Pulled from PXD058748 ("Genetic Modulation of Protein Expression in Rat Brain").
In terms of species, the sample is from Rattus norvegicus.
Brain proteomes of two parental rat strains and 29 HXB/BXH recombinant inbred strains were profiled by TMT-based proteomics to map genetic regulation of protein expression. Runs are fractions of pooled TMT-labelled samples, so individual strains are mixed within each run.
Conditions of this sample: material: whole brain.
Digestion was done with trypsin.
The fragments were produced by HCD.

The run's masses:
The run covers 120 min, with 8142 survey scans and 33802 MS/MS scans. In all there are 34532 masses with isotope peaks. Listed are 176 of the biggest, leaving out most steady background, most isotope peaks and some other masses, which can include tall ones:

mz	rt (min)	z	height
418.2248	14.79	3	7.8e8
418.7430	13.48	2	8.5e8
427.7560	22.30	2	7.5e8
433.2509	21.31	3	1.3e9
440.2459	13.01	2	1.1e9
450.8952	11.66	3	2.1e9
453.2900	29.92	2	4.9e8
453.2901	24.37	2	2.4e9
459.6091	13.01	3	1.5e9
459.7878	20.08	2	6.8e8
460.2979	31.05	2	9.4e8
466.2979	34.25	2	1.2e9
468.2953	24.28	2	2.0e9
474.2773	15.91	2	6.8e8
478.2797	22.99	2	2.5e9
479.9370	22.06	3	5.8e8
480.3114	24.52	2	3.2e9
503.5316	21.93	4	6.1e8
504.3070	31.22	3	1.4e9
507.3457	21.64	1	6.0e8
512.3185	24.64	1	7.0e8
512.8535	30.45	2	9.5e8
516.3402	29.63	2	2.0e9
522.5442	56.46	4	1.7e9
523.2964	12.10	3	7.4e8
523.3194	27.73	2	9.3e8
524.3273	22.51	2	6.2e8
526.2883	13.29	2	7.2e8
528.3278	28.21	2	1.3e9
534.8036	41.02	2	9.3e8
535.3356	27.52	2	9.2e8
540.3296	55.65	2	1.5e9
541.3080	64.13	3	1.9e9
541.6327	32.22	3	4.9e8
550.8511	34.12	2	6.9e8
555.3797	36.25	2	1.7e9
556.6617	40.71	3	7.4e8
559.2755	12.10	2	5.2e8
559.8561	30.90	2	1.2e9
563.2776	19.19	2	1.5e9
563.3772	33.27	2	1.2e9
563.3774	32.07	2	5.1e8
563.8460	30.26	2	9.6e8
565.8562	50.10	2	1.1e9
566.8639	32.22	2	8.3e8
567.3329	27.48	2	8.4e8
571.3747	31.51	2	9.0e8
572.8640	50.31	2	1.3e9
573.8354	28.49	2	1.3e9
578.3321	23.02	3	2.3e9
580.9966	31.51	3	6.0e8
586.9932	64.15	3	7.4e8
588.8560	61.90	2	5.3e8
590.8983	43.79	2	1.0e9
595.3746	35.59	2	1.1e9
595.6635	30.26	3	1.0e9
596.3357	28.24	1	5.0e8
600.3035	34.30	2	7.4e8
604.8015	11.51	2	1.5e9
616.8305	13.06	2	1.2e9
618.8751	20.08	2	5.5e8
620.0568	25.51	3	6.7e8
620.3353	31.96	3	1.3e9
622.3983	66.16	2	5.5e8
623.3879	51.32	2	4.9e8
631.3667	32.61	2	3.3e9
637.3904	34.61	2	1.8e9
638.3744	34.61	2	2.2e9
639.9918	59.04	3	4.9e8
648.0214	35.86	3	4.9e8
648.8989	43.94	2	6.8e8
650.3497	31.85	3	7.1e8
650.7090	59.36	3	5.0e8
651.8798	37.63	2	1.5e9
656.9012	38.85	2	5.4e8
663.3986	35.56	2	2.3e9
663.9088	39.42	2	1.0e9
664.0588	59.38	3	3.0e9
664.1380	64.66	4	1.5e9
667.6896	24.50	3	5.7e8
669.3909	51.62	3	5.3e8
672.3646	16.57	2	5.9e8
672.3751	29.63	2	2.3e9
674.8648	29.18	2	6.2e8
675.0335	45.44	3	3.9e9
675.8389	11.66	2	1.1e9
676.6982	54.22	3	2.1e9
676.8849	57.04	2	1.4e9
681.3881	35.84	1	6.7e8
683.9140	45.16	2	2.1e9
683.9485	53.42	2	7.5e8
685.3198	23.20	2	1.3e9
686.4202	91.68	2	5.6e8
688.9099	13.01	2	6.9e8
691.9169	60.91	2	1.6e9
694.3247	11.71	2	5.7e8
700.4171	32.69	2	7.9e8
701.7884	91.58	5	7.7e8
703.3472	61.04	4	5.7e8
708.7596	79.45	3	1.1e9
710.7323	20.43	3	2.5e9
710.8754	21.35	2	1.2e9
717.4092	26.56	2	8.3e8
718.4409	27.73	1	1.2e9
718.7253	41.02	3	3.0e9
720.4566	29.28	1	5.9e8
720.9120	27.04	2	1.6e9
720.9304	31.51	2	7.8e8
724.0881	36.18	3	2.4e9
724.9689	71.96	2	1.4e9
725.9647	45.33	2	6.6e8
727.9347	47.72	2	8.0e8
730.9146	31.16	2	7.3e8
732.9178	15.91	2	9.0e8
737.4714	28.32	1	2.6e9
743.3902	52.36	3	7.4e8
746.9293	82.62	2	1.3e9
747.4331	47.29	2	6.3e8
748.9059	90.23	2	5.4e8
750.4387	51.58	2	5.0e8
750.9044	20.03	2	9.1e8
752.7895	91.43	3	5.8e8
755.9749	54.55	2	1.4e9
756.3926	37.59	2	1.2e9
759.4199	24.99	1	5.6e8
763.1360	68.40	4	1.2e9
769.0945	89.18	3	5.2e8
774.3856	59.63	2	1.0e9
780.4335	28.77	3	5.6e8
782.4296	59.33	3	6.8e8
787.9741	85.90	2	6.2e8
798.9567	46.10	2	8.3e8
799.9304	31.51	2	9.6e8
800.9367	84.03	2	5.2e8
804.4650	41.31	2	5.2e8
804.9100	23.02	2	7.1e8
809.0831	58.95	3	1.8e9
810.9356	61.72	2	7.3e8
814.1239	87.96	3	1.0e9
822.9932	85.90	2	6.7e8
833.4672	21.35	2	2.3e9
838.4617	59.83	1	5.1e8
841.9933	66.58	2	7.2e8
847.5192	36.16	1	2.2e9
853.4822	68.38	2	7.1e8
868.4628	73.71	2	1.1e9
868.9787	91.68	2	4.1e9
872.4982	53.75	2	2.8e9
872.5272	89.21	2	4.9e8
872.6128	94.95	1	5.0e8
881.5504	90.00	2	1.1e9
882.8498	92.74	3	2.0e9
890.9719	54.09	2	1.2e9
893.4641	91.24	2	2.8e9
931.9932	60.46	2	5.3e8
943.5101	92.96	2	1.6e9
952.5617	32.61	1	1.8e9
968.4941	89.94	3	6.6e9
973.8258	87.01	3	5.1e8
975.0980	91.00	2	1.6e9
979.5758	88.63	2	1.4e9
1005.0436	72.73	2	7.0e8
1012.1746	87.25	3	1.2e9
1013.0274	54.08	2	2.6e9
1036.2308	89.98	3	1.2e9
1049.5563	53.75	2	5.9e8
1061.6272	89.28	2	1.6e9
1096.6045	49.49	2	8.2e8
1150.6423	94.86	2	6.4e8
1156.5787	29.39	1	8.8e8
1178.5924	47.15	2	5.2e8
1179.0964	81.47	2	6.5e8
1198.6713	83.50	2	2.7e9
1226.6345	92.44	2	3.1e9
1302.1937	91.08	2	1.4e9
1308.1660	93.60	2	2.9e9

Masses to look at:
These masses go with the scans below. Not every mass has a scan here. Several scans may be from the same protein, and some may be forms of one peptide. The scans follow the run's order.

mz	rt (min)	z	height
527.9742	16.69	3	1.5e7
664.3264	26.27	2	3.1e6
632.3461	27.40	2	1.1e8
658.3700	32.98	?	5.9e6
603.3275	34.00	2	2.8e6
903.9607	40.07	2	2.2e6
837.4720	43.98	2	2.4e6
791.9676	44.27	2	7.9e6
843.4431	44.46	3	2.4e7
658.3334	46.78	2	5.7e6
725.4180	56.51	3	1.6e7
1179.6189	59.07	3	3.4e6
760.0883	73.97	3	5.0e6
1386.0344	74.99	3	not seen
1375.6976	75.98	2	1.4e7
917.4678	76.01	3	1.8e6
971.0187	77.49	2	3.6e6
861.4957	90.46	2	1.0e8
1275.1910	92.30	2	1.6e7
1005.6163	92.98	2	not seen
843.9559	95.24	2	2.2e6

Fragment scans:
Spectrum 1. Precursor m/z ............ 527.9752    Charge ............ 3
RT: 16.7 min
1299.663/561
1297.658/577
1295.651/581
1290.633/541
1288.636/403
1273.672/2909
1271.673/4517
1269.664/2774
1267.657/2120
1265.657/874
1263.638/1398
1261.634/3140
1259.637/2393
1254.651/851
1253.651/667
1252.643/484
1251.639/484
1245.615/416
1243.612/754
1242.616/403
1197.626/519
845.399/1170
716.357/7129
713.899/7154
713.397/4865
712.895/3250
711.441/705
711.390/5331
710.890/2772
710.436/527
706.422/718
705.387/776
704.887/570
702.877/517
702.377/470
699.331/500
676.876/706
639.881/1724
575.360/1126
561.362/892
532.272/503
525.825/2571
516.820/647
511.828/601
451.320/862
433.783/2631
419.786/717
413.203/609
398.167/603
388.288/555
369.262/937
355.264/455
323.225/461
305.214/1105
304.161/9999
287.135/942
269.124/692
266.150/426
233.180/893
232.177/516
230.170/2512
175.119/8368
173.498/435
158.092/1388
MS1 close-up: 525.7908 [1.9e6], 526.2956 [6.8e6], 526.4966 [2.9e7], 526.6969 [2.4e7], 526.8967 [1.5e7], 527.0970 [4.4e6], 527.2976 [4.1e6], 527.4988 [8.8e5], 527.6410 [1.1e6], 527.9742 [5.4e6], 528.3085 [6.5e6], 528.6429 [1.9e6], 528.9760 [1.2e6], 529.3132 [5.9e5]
First choice: (tmtpro)-K(tmtpro)EPSVEER
Confidence: confident, 98%
Also possible: none
From: Hepatoma-derived growth factor-related protein 2 (Hdgfl2, Q925G1)
Interpreted peaks:
mz,ion
158.092,y1-NH3
175.119,y1
287.135,y2-NH3
304.161,y2
305.214,cleaved tag
369.262,b1++
413.203,int EPSV
433.783,b2++
516.820,b4-H2O++
525.825,b4++
532.272,y4
575.360,b5++
639.881,b6++
699.331,y6-NH3
716.357,y6
845.399,y7

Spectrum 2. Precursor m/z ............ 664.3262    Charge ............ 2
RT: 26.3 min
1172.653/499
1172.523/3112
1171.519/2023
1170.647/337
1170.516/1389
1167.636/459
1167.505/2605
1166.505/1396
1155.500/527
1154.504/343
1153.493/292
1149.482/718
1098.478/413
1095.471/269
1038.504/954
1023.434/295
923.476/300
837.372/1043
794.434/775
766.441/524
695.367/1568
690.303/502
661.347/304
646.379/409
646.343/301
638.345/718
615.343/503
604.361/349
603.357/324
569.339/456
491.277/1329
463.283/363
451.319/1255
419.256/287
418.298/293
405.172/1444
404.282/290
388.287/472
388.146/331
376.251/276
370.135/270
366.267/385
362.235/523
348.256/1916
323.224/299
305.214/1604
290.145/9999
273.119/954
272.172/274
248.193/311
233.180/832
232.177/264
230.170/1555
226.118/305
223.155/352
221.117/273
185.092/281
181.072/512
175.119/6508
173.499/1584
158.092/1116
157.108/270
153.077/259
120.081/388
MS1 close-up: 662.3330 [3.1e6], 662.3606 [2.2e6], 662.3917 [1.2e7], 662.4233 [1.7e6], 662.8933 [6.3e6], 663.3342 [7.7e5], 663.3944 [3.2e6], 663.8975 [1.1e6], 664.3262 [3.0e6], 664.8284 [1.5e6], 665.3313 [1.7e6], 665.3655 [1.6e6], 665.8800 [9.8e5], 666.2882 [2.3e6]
First choice: (tmtpro)-GEFGVEDDR
Confidence: confident, 99%
Also possible: none
From: GRIP and coiled-coil domain-containing protein 1 (Gcc1, A6IEA5)
Interpreted peaks:
mz,ion
120.081,imm F
157.108,y1-H2O
158.092,y1-NH3
175.119,y1
273.119,y2-NH3
290.145,y2
305.214,cleaved tag
362.235,b1
388.146,y3-NH3
405.172,y3
463.283,a2
491.277,b2
638.345,b3
690.303,y6
695.367,b4
766.441,a5
794.434,b5
837.372,y7
923.476,b6
1038.504,b7

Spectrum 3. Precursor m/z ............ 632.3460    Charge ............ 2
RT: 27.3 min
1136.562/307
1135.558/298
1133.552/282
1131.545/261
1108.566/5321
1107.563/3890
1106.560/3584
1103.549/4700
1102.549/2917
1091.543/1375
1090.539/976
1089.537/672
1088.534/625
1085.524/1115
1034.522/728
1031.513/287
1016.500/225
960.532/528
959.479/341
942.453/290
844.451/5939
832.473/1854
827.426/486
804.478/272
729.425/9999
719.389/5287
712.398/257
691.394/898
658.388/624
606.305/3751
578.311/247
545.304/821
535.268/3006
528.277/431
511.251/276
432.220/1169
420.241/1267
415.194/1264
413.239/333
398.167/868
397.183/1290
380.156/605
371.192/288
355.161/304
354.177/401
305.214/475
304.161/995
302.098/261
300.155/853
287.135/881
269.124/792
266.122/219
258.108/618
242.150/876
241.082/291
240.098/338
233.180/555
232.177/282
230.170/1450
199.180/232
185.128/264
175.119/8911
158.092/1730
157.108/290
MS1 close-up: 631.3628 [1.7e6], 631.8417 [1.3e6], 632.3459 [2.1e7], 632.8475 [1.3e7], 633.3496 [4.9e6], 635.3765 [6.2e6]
First choice: (tmtpro)-DDALIQER
Confidence: confident, 99%
Also possible: none
From: XK-related protein 4 (Xkr4, Q5GH59)
Interpreted peaks:
mz,ion
157.108,y1-H2O
158.092,y1-NH3
175.119,y1
185.128,int AL
240.098,int QE-H2O
242.150,int IQ
258.108,int QE
287.135,y2-NH3
300.155,int DAL
304.161,y2
305.214,cleaved tag
371.192,int IQE
413.239,int DALI
415.194,y3-NH3
420.241,b1
432.220,y3
528.277,y4-NH3
535.268,b2
545.304,y4
578.311,a3
606.305,b3
658.388,y5
691.394,a4
712.398,y6-NH3
719.389,b4
729.425,y6
804.478,a5
827.426,y7-NH3
832.473,b5
844.451,y7
960.532,b6

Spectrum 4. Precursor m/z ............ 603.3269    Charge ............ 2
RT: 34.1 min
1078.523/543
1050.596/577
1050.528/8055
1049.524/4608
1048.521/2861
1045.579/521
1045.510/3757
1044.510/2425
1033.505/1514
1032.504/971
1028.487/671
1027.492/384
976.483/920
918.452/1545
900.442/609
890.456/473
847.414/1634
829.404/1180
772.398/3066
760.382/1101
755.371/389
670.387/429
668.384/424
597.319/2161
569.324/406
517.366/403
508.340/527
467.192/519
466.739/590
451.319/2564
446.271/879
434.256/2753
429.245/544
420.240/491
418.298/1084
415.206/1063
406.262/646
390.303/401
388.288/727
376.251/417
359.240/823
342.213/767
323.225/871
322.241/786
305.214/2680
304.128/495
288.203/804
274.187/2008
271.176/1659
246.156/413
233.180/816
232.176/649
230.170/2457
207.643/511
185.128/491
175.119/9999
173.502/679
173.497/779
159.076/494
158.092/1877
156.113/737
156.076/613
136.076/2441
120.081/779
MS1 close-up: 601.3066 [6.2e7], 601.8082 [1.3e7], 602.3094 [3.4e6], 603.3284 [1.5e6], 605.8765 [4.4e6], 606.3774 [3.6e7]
First choice: (tmtpro)-EYYSALR
Confidence: confident, 99%
Also possible: none
From: Constitutive coactivator of peroxisome proliferator-activated receptor gamma (Fam120b, A0A0G2K8J8)
Interpreted peaks:
mz,ion
136.076,imm Y
158.092,y1-NH3
175.119,y1
271.176,y2-NH3
288.203,y2
305.214,cleaved tag
342.213,y3-NH3
359.240,y3
406.262,a1
429.245,y4-NH3
434.256,b1
446.271,y4
569.324,a2
597.319,b2
755.371,y6-NH3
760.382,b3
772.398,y6
829.404,b4-H2O
847.414,b4
890.456,a5
900.442,b5-H2O
918.452,b5

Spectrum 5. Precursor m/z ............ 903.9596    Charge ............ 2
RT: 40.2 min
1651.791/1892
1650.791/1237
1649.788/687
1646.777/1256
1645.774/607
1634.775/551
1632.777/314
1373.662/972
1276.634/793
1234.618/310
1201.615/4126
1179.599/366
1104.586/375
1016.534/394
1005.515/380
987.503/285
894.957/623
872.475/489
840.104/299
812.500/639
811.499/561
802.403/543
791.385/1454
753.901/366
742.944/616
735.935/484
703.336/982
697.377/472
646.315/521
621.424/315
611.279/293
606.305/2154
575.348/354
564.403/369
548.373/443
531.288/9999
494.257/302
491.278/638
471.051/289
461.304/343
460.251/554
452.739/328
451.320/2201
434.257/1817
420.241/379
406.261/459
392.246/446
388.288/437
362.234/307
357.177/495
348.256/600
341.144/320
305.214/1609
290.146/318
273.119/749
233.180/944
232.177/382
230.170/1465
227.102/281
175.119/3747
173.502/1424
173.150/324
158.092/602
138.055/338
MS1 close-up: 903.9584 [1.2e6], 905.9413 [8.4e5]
First choice: (tmtpro)-EGDGQLTVGDAGLDR
Confidence: confident, 99%
Also possible: none
From: Protocadherin-8 (Pcdh8, D3ZE55)
Interpreted peaks:
mz,ion
158.092,y1-NH3
175.119,y1
273.119,y2-NH3
290.146,y2
305.214,cleaved tag
357.177,int DAGL
406.261,a1
434.257,b1
460.251,y4
491.278,b2
531.288,y5
606.305,b3
646.315,y6
703.336,y7
791.385,b5
802.403,y8
894.957,p-H2O++
987.503,b7-H2O
1005.515,b7
1016.534,y10
1104.586,b8
1201.615,y12
1276.634,b10
1373.662,y14

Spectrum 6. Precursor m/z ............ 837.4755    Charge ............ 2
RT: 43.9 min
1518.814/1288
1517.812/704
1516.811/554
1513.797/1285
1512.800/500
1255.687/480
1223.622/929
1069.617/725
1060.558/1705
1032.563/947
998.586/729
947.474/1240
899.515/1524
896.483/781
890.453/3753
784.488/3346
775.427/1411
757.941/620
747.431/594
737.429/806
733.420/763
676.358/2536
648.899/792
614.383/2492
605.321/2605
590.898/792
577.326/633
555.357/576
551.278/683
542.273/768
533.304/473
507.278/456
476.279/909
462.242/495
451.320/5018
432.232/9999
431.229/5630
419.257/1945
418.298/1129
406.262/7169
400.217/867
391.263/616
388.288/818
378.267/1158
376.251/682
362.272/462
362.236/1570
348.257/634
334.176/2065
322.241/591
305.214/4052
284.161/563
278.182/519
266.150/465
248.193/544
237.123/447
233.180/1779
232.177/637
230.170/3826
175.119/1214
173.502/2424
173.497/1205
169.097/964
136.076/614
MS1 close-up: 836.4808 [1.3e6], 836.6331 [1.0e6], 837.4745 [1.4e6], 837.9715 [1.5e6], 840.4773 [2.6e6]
First choice: (tmtpro)-NGEAVDGLYK(tmtpro)
Confidence: probable, 90%
Also possible: none
From: Dihydroorotate dehydrogenase (quinone), mitochondrial (Dhodh, Q63707)
Interpreted peaks:
mz,ion
136.076,imm Y
305.214,cleaved tag
334.176,int GLY
391.263,a1
419.257,b1
451.320,y1
476.279,b2
577.326,a3
605.321,b3
614.383,y2
676.358,b4
747.431,a5
775.427,b5
784.488,y4
890.453,b6
899.515,y5
947.474,b7
998.586,y6
1032.563,a8
1060.558,b8
1069.617,y7
1223.622,b9
1255.687,y9

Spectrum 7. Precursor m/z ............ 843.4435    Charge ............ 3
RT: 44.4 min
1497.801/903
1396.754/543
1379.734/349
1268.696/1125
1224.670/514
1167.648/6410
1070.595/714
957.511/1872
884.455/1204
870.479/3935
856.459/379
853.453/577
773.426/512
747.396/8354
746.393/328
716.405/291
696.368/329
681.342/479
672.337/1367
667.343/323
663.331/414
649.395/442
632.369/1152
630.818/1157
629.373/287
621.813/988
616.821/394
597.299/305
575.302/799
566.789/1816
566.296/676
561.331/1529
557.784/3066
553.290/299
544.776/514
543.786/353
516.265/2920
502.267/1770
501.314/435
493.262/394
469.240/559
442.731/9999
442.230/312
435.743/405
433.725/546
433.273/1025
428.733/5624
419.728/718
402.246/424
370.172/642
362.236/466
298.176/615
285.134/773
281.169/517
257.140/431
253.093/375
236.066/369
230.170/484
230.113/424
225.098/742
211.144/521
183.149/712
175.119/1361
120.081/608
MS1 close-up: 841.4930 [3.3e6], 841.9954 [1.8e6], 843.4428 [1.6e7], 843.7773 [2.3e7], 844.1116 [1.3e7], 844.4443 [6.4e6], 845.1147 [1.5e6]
First choice: (tmtpro)-GAQADHFTQTPLSPGSQVQVR
Confidence: confident, 99%
Also possible: none
From: Alanyl-tRNA editing protein Aarsd1 (Aarsd1, Q5XI97)
Interpreted peaks:
mz,ion
120.081,imm F
175.119,y1
183.149,int PL-CO
211.144,int PL
225.098,int DH-CO
230.113,int TQ
253.093,int DH
257.140,int HF-CO
285.134,int HF
298.176,int PLS
362.236,b1
370.172,int PGSQ
402.246,y3
433.273,b2
433.725,b6-H2O++
435.743,y8++
442.731,b6++
469.240,int PGSQV
501.314,y4
516.265,b7++
557.784,b8-H2O++
561.331,b3
566.789,b8++
597.299,int PGSQVQ
621.813,b9-H2O++
629.373,y5
630.818,b9++
632.369,b4
672.337,b10-H2O++
681.342,b10++
716.405,y6
747.396,b5
773.426,y7
853.453,y8-NH3
856.459,a6
870.479,y8
884.455,b6
957.511,y9
1070.595,y10
1167.648,y11
1268.696,y12
1379.734,y13-NH3
1396.754,y13
1497.801,y14

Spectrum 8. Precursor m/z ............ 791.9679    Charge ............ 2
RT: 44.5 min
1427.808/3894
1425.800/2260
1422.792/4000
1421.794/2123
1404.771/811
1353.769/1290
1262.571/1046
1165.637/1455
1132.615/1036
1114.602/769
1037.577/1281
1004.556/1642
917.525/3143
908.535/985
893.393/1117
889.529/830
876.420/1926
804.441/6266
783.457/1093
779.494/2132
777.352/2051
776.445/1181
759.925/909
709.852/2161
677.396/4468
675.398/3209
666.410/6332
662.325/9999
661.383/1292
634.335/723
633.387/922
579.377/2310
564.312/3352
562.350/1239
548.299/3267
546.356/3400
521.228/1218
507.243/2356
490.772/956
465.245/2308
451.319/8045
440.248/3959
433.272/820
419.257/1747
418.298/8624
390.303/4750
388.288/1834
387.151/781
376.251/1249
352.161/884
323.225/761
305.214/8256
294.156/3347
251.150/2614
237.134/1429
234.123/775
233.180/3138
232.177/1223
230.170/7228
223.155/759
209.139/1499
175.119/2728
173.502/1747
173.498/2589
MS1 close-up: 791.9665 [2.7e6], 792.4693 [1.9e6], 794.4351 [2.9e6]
First choice: (tmtpro)-IQEEISQK(tmtpro)
Confidence: probable, 95%
Also possible: none
From: Palmdelphin (Palmd, Q4KM62)
Interpreted peaks:
mz,ion
305.214,cleaved tag
387.151,int QEE
390.303,a1
418.298,b1
451.319,y1
546.356,b2
562.350,y2-NH3
579.377,y2
666.410,y3
675.398,b3
776.445,a4
779.494,y4
783.457,p-NH3++
804.441,b4
889.529,a5
908.535,y5
917.525,b5
1004.556,b6
1037.577,y6
1114.602,b7-H2O
1132.615,b7
1165.637,y7

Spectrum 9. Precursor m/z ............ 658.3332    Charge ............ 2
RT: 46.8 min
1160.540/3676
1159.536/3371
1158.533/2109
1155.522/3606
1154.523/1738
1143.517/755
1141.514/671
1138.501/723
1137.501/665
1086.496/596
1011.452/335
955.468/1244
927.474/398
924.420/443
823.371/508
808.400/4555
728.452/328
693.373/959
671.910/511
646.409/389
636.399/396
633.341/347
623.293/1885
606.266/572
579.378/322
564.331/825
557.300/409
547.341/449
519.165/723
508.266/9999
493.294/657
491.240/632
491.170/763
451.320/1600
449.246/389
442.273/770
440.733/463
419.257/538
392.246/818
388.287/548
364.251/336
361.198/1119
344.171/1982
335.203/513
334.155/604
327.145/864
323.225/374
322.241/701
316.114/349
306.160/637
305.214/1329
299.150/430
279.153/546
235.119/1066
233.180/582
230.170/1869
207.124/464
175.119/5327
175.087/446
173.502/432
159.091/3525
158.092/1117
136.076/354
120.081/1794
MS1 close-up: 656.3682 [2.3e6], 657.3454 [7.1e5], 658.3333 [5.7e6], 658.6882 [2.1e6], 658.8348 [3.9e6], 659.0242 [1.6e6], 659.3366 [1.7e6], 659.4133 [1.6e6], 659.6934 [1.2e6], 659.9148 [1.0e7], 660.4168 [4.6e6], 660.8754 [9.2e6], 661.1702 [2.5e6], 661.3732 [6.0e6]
First choice: (tmtpro)-STAEDFWR
Confidence: confident, 99%
Also possible: none
From: Receptor-type tyrosine-protein phosphatase zeta (Ptprz1, Q62656)
Interpreted peaks:
mz,ion
120.081,imm F
158.092,y1-NH3
159.091,imm W
175.119,y1
305.214,cleaved tag
306.160,int FW-CO
316.114,int AED
334.155,int FW
344.171,y2-NH3
361.198,y2
364.251,a1
392.246,b1
491.240,y3-NH3
493.294,b2
508.266,y3
564.331,b3
606.266,y4-NH3
623.293,y4
693.373,b4
808.400,b5
823.371,y6
924.420,y7
927.474,a6
955.468,b6

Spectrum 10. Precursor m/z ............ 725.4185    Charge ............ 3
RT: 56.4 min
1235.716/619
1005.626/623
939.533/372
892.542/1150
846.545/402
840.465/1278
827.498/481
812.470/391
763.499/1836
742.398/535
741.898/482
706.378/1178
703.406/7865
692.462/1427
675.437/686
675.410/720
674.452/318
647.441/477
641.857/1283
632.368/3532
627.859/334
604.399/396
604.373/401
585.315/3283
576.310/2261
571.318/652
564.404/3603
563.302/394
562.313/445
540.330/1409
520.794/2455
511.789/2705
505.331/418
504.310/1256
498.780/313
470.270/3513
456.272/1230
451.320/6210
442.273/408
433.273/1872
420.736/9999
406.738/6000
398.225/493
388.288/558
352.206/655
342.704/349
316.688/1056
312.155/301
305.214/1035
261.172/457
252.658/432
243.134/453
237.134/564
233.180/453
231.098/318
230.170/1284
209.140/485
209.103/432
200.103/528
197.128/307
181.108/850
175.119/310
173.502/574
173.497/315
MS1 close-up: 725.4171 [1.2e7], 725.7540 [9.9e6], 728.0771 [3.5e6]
First choice: (tmtpro)-QAQAHVTELEAQLK(tmtpro)
Confidence: confident, 99%
Also possible: none
From: Nuclear mitotic apparatus protein 1 (Numa1, F1LW91)
Interpreted peaks:
mz,ion
181.108,int AH-CO
200.103,int AQ
209.103,int AH
209.140,int HV-CO
231.098,int TE
237.134,int HV
243.134,int EL
305.214,cleaved tag
420.736,b5++
433.273,b1
451.320,y1
470.270,b6++
504.310,b2
511.789,b7-H2O++
520.794,b7++
564.404,y2
576.310,b8-H2O++
585.315,b8++
604.373,a3
632.368,b3
641.857,b9++
674.452,y3-H2O
675.410,a4
675.437,y3-NH3
692.462,y3
703.406,b4
706.378,b10++
741.898,b11++
742.398,b11++ isotope
763.499,y4
812.470,a5
840.465,b5
892.542,y5
939.533,b6
1005.626,y6
1235.716,y8

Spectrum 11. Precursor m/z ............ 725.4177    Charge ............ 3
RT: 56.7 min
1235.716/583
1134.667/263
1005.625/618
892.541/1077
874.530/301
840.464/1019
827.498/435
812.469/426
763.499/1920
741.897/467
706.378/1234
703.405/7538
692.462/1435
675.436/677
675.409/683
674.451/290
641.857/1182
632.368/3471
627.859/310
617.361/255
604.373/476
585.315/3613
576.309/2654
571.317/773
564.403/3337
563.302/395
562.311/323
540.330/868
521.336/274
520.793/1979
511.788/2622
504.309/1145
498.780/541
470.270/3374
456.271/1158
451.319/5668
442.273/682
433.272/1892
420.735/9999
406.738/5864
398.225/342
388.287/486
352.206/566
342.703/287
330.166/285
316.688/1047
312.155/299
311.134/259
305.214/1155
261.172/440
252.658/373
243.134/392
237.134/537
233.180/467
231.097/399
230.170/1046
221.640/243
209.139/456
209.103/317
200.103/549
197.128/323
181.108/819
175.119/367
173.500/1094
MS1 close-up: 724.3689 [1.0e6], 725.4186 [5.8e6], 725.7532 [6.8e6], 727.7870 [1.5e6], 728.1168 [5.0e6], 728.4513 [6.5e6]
Same precursor as scan 10 and at about the same time. The peaks in common include that scan's b11++, y1, y2, y3, y4, y5, y6 and y8.
First choice: (tmtpro)-QAQAHVTELEAQLK(tmtpro)
Confidence: confident, 99%
Also possible: none
From: Nuclear mitotic apparatus protein 1 (Numa1, F1LW91)
Interpreted peaks:
mz,ion
181.108,int AH-CO
200.103,int AQ
209.103,int AH
209.139,int HV-CO
231.097,int TE
237.134,int HV
243.134,int EL
305.214,cleaved tag
312.155,int VTE-H2O
330.166,int VTE
420.735,b5++
433.272,b1
451.319,y1
470.270,b6++
504.309,b2
511.788,b7-H2O++
520.793,b7++
564.403,y2
576.309,b8-H2O++
585.315,b8++
604.373,a3
632.368,b3
641.857,b9++
674.451,y3-H2O
675.409,a4
675.436,y3-NH3
692.462,y3
703.405,b4
706.378,b10++
741.897,b11++
763.499,y4
812.469,a5
840.464,b5
874.530,y5-H2O
892.541,y5
1005.625,y6
1134.667,y7
1235.716,y8

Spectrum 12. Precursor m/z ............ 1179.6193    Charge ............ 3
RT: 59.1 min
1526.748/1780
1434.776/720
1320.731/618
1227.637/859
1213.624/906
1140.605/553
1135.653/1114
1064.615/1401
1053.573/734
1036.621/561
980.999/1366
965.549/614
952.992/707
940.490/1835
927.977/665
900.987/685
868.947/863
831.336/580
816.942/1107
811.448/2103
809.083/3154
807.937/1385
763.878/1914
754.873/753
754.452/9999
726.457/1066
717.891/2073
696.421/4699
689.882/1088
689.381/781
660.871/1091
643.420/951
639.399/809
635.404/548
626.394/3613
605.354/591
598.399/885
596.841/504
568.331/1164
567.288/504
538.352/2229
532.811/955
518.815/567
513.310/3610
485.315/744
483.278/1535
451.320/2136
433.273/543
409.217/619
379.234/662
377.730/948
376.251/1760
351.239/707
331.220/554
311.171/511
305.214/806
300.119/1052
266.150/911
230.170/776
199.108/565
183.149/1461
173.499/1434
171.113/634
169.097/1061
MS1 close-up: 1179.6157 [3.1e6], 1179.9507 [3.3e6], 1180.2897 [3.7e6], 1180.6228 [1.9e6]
First choice: (tmtpro)-AHLQPGGVAGQGGPTPAPLPSDSSLEDGTSK(tmtpro)
Confidence: confident, 99%
Also possible: none
From: G protein regulated inducer of neurite outgrowth 2 (Gprin2, D3ZH78)
Interpreted peaks:
mz,ion
169.097,int PA
171.113,int VA
199.108,int PT
266.150,int PAP
300.119,int PSD
305.214,cleaved tag
311.171,int PGGV
376.251,b1
377.730,b4++
379.234,int PAPL
451.320,y1
483.278,b7++
485.315,a2
513.310,b2
532.811,b8++
538.352,y2
568.331,b9++
596.841,b10++
598.399,a3
626.394,b3
639.399,y3
660.871,b11++
689.381,b12++
689.882,b12++ isotope
696.421,y4
717.891,b13++
726.457,a4
754.452,b4
754.873,y12-H2O++
763.878,y12++
807.937,b15-H2O++
811.448,y5
816.942,b15++
868.947,y14++
900.987,b17++
940.490,y6
952.992,y16++
965.549,b7
1036.621,a8
1053.573,y7
1064.615,b8
1135.653,b9
1140.605,y8
1227.637,y9
1320.731,b11
1434.776,b13
1526.748,y12

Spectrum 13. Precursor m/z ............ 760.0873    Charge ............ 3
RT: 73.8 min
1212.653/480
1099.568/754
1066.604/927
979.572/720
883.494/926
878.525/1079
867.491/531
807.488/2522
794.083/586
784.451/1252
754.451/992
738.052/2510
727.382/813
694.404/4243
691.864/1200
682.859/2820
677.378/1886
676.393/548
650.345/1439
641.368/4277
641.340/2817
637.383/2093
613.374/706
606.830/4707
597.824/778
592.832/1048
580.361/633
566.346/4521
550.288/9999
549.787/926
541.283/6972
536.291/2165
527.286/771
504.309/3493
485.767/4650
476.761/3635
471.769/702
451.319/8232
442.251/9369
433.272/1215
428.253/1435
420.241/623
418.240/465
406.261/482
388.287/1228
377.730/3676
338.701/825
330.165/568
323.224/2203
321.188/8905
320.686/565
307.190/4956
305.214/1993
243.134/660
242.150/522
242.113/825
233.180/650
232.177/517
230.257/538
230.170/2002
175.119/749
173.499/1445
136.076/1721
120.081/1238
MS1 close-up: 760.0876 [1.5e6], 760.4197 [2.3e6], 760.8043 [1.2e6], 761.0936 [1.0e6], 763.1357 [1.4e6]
First choice: (tmtpro)-QAHLESELSTALQDK(tmtpro)
Confidence: confident, 99%
Also possible: none
From: Nuclear mitotic apparatus protein 1 (Numa1, F1LW91)
Interpreted peaks:
mz,ion
242.150,int LQ
243.134,int LE
305.214,cleaved tag
321.188,b3++
330.165,int LES
338.701,y3-H2O++
377.730,b4++
433.272,b1
442.251,b5++
451.319,y1
476.761,b6-H2O++
485.767,b6++
504.309,b2
541.283,b7-H2O++
550.288,b7++
566.346,y2
597.824,b8-H2O++
606.830,b8++
613.374,a3
641.340,b9-H2O++
641.368,b3
650.345,b9++
676.393,y3-H2O
677.378,y3-NH3
691.864,b10-H2O++
694.404,y3
727.382,b11-H2O++
754.451,b4
807.488,y4
878.525,y5
883.494,b5
979.572,y6
1066.604,y7
1099.568,b7
1212.653,b8

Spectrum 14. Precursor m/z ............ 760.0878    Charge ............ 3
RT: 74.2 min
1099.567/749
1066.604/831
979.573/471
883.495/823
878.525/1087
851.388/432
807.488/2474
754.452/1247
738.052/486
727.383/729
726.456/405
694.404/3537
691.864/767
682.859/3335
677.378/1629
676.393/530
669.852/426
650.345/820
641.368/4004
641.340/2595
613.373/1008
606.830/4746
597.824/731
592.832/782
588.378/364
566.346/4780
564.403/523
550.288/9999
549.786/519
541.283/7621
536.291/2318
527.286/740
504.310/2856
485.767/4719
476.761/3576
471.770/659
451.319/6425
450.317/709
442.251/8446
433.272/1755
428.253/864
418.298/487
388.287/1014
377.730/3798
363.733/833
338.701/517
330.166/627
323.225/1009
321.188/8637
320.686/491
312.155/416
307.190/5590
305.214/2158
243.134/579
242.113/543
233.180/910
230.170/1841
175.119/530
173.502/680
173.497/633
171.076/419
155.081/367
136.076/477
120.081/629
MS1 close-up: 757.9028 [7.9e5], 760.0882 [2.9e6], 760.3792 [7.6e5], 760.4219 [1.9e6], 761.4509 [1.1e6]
The same precursor as scan 13 and at about the same time. The peaks in common include scan 13's b9++, y1, y2, y3, y4, y5, y6 and y7.
First choice: (tmtpro)-QAHLESELSTALQDK(tmtpro)
Confidence: confident, 99%
Also possible: none
From: Nuclear mitotic apparatus protein 1 (Numa1, F1LW91)
Interpreted peaks:
mz,ion
243.134,int LE
305.214,cleaved tag
312.155,int LES-H2O
321.188,b3++
330.166,int LES
338.701,y3-H2O++
377.730,b4++
433.272,b1
442.251,b5++
451.319,y1
476.761,b6-H2O++
485.767,b6++
504.310,b2
541.283,b7-H2O++
550.288,b7++
566.346,y2
597.824,b8-H2O++
606.830,b8++
613.373,a3
641.340,b9-H2O++
641.368,b3
650.345,b9++
676.393,y3-H2O
677.378,y3-NH3
691.864,b10-H2O++
694.404,y3
726.456,a4
727.383,b11-H2O++
754.452,b4
807.488,y4
878.525,y5
883.495,b5
979.573,y6
1066.604,y7
1099.567,b7

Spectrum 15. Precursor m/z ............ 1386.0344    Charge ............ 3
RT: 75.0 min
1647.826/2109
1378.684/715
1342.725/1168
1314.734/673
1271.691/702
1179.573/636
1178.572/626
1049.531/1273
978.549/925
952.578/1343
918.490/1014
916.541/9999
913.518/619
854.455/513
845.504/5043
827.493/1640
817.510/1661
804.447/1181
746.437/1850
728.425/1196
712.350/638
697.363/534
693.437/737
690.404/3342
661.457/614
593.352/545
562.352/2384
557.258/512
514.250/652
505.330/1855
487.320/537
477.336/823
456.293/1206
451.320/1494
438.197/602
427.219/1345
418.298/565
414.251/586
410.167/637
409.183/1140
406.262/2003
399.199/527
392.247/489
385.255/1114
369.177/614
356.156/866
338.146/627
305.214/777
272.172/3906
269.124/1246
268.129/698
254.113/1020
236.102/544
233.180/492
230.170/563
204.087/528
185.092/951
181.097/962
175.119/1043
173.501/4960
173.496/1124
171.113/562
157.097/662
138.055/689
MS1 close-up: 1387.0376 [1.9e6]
First choice: (tmtpro)-TVGPSVAPGNSAPSPSSPTSPTLDPTASLEMNNPHAIPR
Confidence: confident, 99%
Also possible: none
From: Protein numb homolog (Numb, Q2LC84)
Interpreted peaks:
mz,ion
157.097,int VG
171.113,int VA
175.119,y1
185.092,int PS
269.124,int PGN
272.172,y2
305.214,cleaved tag
356.156,int PGNS
369.177,int PSPS
385.255,y3
406.262,b1
427.219,int PTLD
456.293,y4
477.336,a2
487.320,b2-H2O
505.330,b2
557.258,int PSSPTS
562.352,b3
593.352,y5
690.404,y6
728.425,b5-H2O
746.437,b5
804.447,y7
817.510,a6
827.493,b6-H2O
845.504,b6
916.541,b7
918.490,y8
1049.531,y9
1178.572,y10
1179.573,y10 isotope
1271.691,b11
1314.734,a12
1342.725,b12
1378.684,y12
1647.826,y15

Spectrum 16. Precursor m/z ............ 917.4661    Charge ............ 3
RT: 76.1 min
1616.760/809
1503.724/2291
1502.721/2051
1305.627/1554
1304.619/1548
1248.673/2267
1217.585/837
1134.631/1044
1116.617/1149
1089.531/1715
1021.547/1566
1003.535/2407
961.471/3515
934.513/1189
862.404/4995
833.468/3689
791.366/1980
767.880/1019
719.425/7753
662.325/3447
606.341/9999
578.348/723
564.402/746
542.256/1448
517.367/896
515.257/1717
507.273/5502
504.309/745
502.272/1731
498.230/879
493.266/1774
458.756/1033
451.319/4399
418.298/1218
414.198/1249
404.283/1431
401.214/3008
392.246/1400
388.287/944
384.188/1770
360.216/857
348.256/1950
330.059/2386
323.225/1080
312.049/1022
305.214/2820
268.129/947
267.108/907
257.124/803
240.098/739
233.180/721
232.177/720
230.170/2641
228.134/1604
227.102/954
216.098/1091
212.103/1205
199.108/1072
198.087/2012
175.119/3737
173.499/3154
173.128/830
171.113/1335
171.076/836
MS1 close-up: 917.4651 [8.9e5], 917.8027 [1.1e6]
First choice: (tmtpro)-SDVLNTSLNPTSQQVAEFNPER
Confidence: confident, 99%
Also possible: none
From: Receptor-type tyrosine-protein phosphatase zeta (Ptprz1, Q62656)
Interpreted peaks:
mz,ion
171.113,int VA
175.119,y1
198.087,int NT-H2O
199.108,int PT
212.103,int NP
216.098,int NT
227.102,int PE
228.134,int LN
257.124,int QQ
305.214,cleaved tag
384.188,y3-NH3
392.246,b1
401.214,y3
414.198,int PTSQ
498.230,y4-NH3
507.273,b2
515.257,y4
542.256,int PTSQQ
578.348,a3
606.341,b3
662.325,y5
719.425,b4
791.366,y6
833.468,b5
862.404,y7
934.513,b6
961.471,y8
1003.535,b7-H2O
1021.547,b7
1089.531,y9
1116.617,b8-H2O
1134.631,b8
1217.585,y10
1248.673,b9
1304.619,y11
1305.627,y11 isotope
1502.721,y13
1503.724,y13 isotope
1616.760,y14

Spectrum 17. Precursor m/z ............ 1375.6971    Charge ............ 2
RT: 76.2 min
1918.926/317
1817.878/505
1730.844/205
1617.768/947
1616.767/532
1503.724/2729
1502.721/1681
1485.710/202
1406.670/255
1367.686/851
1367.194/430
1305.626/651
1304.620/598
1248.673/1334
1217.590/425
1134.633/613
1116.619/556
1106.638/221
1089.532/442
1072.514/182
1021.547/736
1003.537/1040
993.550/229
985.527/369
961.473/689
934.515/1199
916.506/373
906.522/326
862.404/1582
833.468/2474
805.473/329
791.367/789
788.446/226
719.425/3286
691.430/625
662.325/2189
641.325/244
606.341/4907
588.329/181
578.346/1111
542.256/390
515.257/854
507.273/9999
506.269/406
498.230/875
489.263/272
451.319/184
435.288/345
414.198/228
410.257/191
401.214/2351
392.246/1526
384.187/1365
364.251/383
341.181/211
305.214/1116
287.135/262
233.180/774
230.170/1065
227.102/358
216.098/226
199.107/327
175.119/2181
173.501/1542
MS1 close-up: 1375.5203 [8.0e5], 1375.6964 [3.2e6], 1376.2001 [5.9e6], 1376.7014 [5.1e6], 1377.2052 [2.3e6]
The same neutral mass as scan 16, at another charge and at about the same time. The peaks in common include that scan's y6, y7, y8, y9, y10, y11, y13 and y14.
First choice: (tmtpro)-SDVLNTSLNPTSQQVAEFNPER
Confidence: confident, 99%
Also possible: none
From: Receptor-type tyrosine-protein phosphatase zeta (Ptprz1, Q62656)
Interpreted peaks:
mz,ion
175.119,y1
199.107,int PT
216.098,int NT
227.102,int PE
287.135,y2-NH3
305.214,cleaved tag
364.251,a1
384.187,y3-NH3
392.246,b1
401.214,y3
414.198,int PTSQ
489.263,b2-H2O
498.230,y4-NH3
507.273,b2
515.257,y4
542.256,int PTSQQ
578.346,a3
588.329,b3-H2O
606.341,b3
641.325,int PTSQQV
662.325,y5
691.430,a4
719.425,b4
791.367,y6
805.473,a5
833.468,b5
862.404,y7
906.522,a6
916.506,b6-H2O
934.515,b6
961.473,y8
993.550,a7
1003.537,b7-H2O
1021.547,b7
1072.514,y9-NH3
1089.532,y9
1106.638,a8
1116.619,b8-H2O
1134.633,b8
1217.590,y10
1248.673,b9
1304.620,y11
1305.626,y11 isotope
1367.194,p-NH3++
1367.686,p-NH3++ isotope
1502.721,y13
1503.724,y13 isotope
1616.767,y14
1617.768,y14 isotope

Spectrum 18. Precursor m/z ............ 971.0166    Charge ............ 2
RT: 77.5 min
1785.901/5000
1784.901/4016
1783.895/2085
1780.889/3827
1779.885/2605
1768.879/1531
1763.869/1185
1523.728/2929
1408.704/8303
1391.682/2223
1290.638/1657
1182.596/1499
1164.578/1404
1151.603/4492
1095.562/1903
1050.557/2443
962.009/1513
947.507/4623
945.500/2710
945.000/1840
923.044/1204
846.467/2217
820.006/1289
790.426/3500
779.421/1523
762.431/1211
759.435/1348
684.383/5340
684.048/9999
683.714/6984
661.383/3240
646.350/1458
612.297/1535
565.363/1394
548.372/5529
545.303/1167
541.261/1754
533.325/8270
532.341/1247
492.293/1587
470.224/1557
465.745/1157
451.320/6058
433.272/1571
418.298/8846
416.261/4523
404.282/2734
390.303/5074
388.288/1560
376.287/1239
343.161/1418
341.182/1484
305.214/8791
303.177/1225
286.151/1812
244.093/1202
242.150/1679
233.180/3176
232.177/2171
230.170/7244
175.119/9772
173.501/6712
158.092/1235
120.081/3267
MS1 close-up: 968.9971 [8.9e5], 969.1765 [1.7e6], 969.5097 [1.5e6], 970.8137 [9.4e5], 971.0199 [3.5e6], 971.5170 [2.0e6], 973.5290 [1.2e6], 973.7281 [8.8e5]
First choice: (tmtpro)-LDQETGFSITELQR
Confidence: confident, 99%
Also possible: none
From: Rho guanine nucleotide exchange factor 4 (Arhgef4, D3ZKB4)
Interpreted peaks:
mz,ion
120.081,imm F
158.092,y1-NH3
175.119,y1
242.150,int LQ
244.093,int DQ
286.151,y2-NH3
303.177,y2
305.214,cleaved tag
390.303,a1
416.261,y3
418.298,b1
533.325,b2
545.303,y4
646.350,y5
661.383,b3
759.435,y6
762.431,a4
790.426,b4
846.467,y7
962.009,p-H2O++
1050.557,y9
1095.562,b7
1151.603,y10
1164.578,b8-H2O
1182.596,b8
1391.682,y12-NH3
1408.704,y12
1523.728,y13

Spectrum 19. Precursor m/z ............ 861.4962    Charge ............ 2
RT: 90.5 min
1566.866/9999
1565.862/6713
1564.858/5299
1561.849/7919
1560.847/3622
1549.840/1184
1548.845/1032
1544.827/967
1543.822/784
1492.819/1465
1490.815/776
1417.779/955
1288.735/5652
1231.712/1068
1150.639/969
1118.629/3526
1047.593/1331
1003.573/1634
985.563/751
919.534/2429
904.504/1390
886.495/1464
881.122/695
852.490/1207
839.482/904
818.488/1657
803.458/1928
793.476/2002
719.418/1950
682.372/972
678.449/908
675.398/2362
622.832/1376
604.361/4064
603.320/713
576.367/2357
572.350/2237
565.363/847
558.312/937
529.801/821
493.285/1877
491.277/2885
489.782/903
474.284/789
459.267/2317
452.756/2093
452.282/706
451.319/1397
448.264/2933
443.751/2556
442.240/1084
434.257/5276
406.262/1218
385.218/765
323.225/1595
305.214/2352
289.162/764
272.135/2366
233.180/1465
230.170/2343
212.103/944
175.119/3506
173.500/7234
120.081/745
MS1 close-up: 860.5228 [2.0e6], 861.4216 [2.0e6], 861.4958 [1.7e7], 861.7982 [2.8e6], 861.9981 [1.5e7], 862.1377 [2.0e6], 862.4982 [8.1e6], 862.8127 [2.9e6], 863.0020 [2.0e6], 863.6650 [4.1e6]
First choice: (tmtpro)-EGIAQTVFLGLNR
Confidence: confident, 99%
Also possible: none
From: Glutathione synthetase (Gss, P46413)
Interpreted peaks:
mz,ion
120.081,imm F
175.119,y1
272.135,y2-NH3
289.162,y2
305.214,cleaved tag
385.218,y3-NH3
406.262,a1
434.257,b1
442.240,y4-NH3
459.267,y4
491.277,b2
572.350,y5
576.367,a3
604.361,b3
675.398,b4
719.418,y6
803.458,b5
818.488,y7
852.490,p-H2O++
886.495,b6-H2O
904.504,b6
919.534,y8
985.563,b7-H2O
1003.573,b7
1047.593,y9
1118.629,y10
1150.639,b8
1231.712,y11
1288.735,y12

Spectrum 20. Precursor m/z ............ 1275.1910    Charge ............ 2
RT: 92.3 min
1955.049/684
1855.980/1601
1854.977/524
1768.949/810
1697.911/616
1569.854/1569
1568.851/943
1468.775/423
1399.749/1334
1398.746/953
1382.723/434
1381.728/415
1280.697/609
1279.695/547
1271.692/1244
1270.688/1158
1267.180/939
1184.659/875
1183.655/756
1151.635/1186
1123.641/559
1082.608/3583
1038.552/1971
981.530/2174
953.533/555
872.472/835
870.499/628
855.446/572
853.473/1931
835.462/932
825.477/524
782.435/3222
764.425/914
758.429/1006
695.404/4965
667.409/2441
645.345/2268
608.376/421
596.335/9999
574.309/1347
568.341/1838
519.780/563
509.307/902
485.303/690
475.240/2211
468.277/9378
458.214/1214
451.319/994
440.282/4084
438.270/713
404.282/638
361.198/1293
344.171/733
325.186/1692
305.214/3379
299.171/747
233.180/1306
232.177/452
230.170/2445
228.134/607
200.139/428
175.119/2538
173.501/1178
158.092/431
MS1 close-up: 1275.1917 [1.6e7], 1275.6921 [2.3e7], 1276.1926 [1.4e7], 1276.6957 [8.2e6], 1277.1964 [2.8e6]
First choice: (tmtpro)-YQVSAQGIQSTPLNLAVNWR
Confidence: confident, 99%
Also possible: none
From: SH3-containing GRB2-like protein 3-interacting protein 1 (Sgip1, P0DJJ3)
Interpreted peaks:
mz,ion
158.092,y1-NH3
175.119,y1
200.139,int QV-CO
228.134,int QV
299.171,int QGI
305.214,cleaved tag
325.186,int PLN
344.171,y2-NH3
361.198,y2
438.270,int PLNL
440.282,a1
458.214,y3-NH3
468.277,b1
475.240,y3
509.307,int PLNLA
568.341,a2
574.309,y4
596.335,b2
608.376,int PLNLAV
645.345,y5
667.409,a3
695.404,b3
758.429,y6
764.425,b4-H2O
782.435,b4
825.477,a5
835.462,b5-H2O
853.473,b5
855.446,y7-NH3
872.472,y7
953.533,a6
981.530,b6
1038.552,b7
1082.608,y9
1123.641,a8
1151.635,b8
1183.655,y10
1184.659,y10 isotope
1270.688,y11
1271.692,y11 isotope
1279.695,b9
1280.697,b9 isotope
1381.728,y12-NH3
1382.723,y12-NH3 isotope
1398.746,y12
1399.749,y12 isotope
1568.851,y14
1569.854,y14 isotope
1854.977,y17

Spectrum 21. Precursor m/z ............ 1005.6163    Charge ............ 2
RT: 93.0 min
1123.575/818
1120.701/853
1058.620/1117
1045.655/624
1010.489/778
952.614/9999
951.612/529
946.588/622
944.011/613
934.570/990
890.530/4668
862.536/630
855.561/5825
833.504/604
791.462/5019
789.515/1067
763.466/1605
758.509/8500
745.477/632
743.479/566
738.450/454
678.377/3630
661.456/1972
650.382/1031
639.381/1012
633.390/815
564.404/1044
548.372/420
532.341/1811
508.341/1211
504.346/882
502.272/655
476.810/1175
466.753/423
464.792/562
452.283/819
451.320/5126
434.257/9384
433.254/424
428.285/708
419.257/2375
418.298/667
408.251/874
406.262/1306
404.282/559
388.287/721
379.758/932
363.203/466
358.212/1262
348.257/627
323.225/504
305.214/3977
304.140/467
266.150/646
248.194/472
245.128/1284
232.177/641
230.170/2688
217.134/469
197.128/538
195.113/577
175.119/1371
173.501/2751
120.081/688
First choice: (tmtpro)-EPFLVPAPPPPLK(tmtpro)
Confidence: confident, 99%
Also possible: none
From: RNA methyltransferase (Mepce, G3V656)
Interpreted peaks:
mz,ion
120.081,imm F
195.113,int PP
197.128,int VP
217.134,int PF-CO
245.128,int PF
266.150,int PAP
305.214,cleaved tag
358.212,int PFL
363.203,int PAPP
406.262,a1
434.257,b1
451.320,y1
476.810,y6++
564.404,y2
650.382,a3
661.456,y3
678.377,b3
758.509,y4
763.466,a4
791.462,b4
855.561,y5
862.536,a5
890.530,b5
952.614,y6
1058.620,b7
1120.701,y8

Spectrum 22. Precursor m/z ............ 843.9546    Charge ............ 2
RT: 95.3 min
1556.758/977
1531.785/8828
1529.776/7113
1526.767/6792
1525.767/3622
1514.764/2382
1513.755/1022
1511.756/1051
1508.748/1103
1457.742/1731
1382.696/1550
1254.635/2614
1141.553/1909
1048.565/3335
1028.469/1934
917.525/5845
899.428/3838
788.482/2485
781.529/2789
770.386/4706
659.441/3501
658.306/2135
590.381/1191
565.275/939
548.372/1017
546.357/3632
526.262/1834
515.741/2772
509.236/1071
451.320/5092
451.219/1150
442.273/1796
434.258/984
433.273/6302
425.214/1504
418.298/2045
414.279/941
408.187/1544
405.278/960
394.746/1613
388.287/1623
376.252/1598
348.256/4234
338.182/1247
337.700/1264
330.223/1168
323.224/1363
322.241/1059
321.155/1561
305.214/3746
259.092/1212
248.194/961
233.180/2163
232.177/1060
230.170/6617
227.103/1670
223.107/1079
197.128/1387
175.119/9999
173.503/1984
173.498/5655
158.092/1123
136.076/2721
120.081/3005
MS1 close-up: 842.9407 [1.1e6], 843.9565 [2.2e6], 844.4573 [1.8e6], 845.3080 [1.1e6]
First choice: (tmtpro)-QLLEEMLTSYR
Confidence: confident, 99%
Also possible: none
From: protein-serine/threonine phosphatase (Ppm1b, A0A0G2K7Q5)
Interpreted peaks:
mz,ion
136.076,imm Y
158.092,y1-NH3
175.119,y1
305.214,cleaved tag
321.155,y2-NH3
338.182,y2
405.278,a1
408.187,y3-NH3
425.214,y3
433.273,b1
509.236,y4-NH3
526.262,y4
546.357,b2
659.441,b3
770.386,y6
788.482,b4
899.428,y7
917.525,b5
1028.469,y8
1048.565,b6
1141.553,y9
1254.635,y10

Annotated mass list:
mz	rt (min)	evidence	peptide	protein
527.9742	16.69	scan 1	(tmtpro)-K(tmtpro)EPSVEER	Hdgfl2
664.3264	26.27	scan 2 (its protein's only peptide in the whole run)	(tmtpro)-GEFGVEDDR	Gcc1 (rests on one peptide)
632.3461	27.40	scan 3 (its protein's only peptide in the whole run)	(tmtpro)-DDALIQER	Xkr4 (rests on one peptide)
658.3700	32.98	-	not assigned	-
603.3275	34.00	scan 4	(tmtpro)-EYYSALR	Fam120b
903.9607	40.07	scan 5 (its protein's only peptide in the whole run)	(tmtpro)-EGDGQLTVGDAGLDR	Pcdh8 (rests on one peptide)
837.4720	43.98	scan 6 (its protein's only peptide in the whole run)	(tmtpro)-NGEAVDGLYK(tmtpro)	Dhodh (rests on one peptide)
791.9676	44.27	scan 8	(tmtpro)-IQEEISQK(tmtpro)	Palmd
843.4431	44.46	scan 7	(tmtpro)-GAQADHFTQTPLSPGSQVQVR	Aarsd1
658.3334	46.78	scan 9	(tmtpro)-STAEDFWR	Ptprz1
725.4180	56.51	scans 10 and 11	(tmtpro)-QAQAHVTELEAQLK(tmtpro)	Numa1
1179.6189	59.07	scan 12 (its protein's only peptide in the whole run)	(tmtpro)-AHLQPGGVAGQGGPTPAPLPSDSSLEDGTSK(tmtpro)	Gprin2 (rests on one peptide)
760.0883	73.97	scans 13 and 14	(tmtpro)-QAHLESELSTALQDK(tmtpro)	Numa1
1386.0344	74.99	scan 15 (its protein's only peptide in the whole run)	(tmtpro)-TVGPSVAPGNSAPSPSSPTSPTLDPTASLEMNNPHAIPR	Numb (rests on one peptide)
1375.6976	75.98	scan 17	(tmtpro)-SDVLNTSLNPTSQQVAEFNPER	Ptprz1
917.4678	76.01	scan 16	(tmtpro)-SDVLNTSLNPTSQQVAEFNPER	Ptprz1
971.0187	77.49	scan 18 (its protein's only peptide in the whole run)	(tmtpro)-LDQETGFSITELQR	Arhgef4 (rests on one peptide)
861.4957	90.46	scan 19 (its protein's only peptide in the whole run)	(tmtpro)-EGIAQTVFLGLNR	Gss (rests on one peptide)
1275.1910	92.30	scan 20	(tmtpro)-YQVSAQGIQSTPLNLAVNWR	Sgip1
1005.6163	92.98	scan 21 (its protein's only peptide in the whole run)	(tmtpro)-EPFLVPAPPPPLK(tmtpro)	Mepce (rests on one peptide)
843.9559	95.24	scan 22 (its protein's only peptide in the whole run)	(tmtpro)-QLLEEMLTSYR	Ppm1b (rests on one peptide)

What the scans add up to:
- Scans 9, 16 and 17: 2 peptides of Receptor-type tyrosine-protein phosphatase zeta (Ptprz1, Q62656). These scans cover residues 493-514 and 1807-1814 of its 2316 residues.
- Scans 10, 11, 13 and 14: 2 peptides of Nuclear mitotic apparatus protein 1 (Numa1, F1LW91). These scans cover residues 357-371 and 662-675 of its 2106 residues.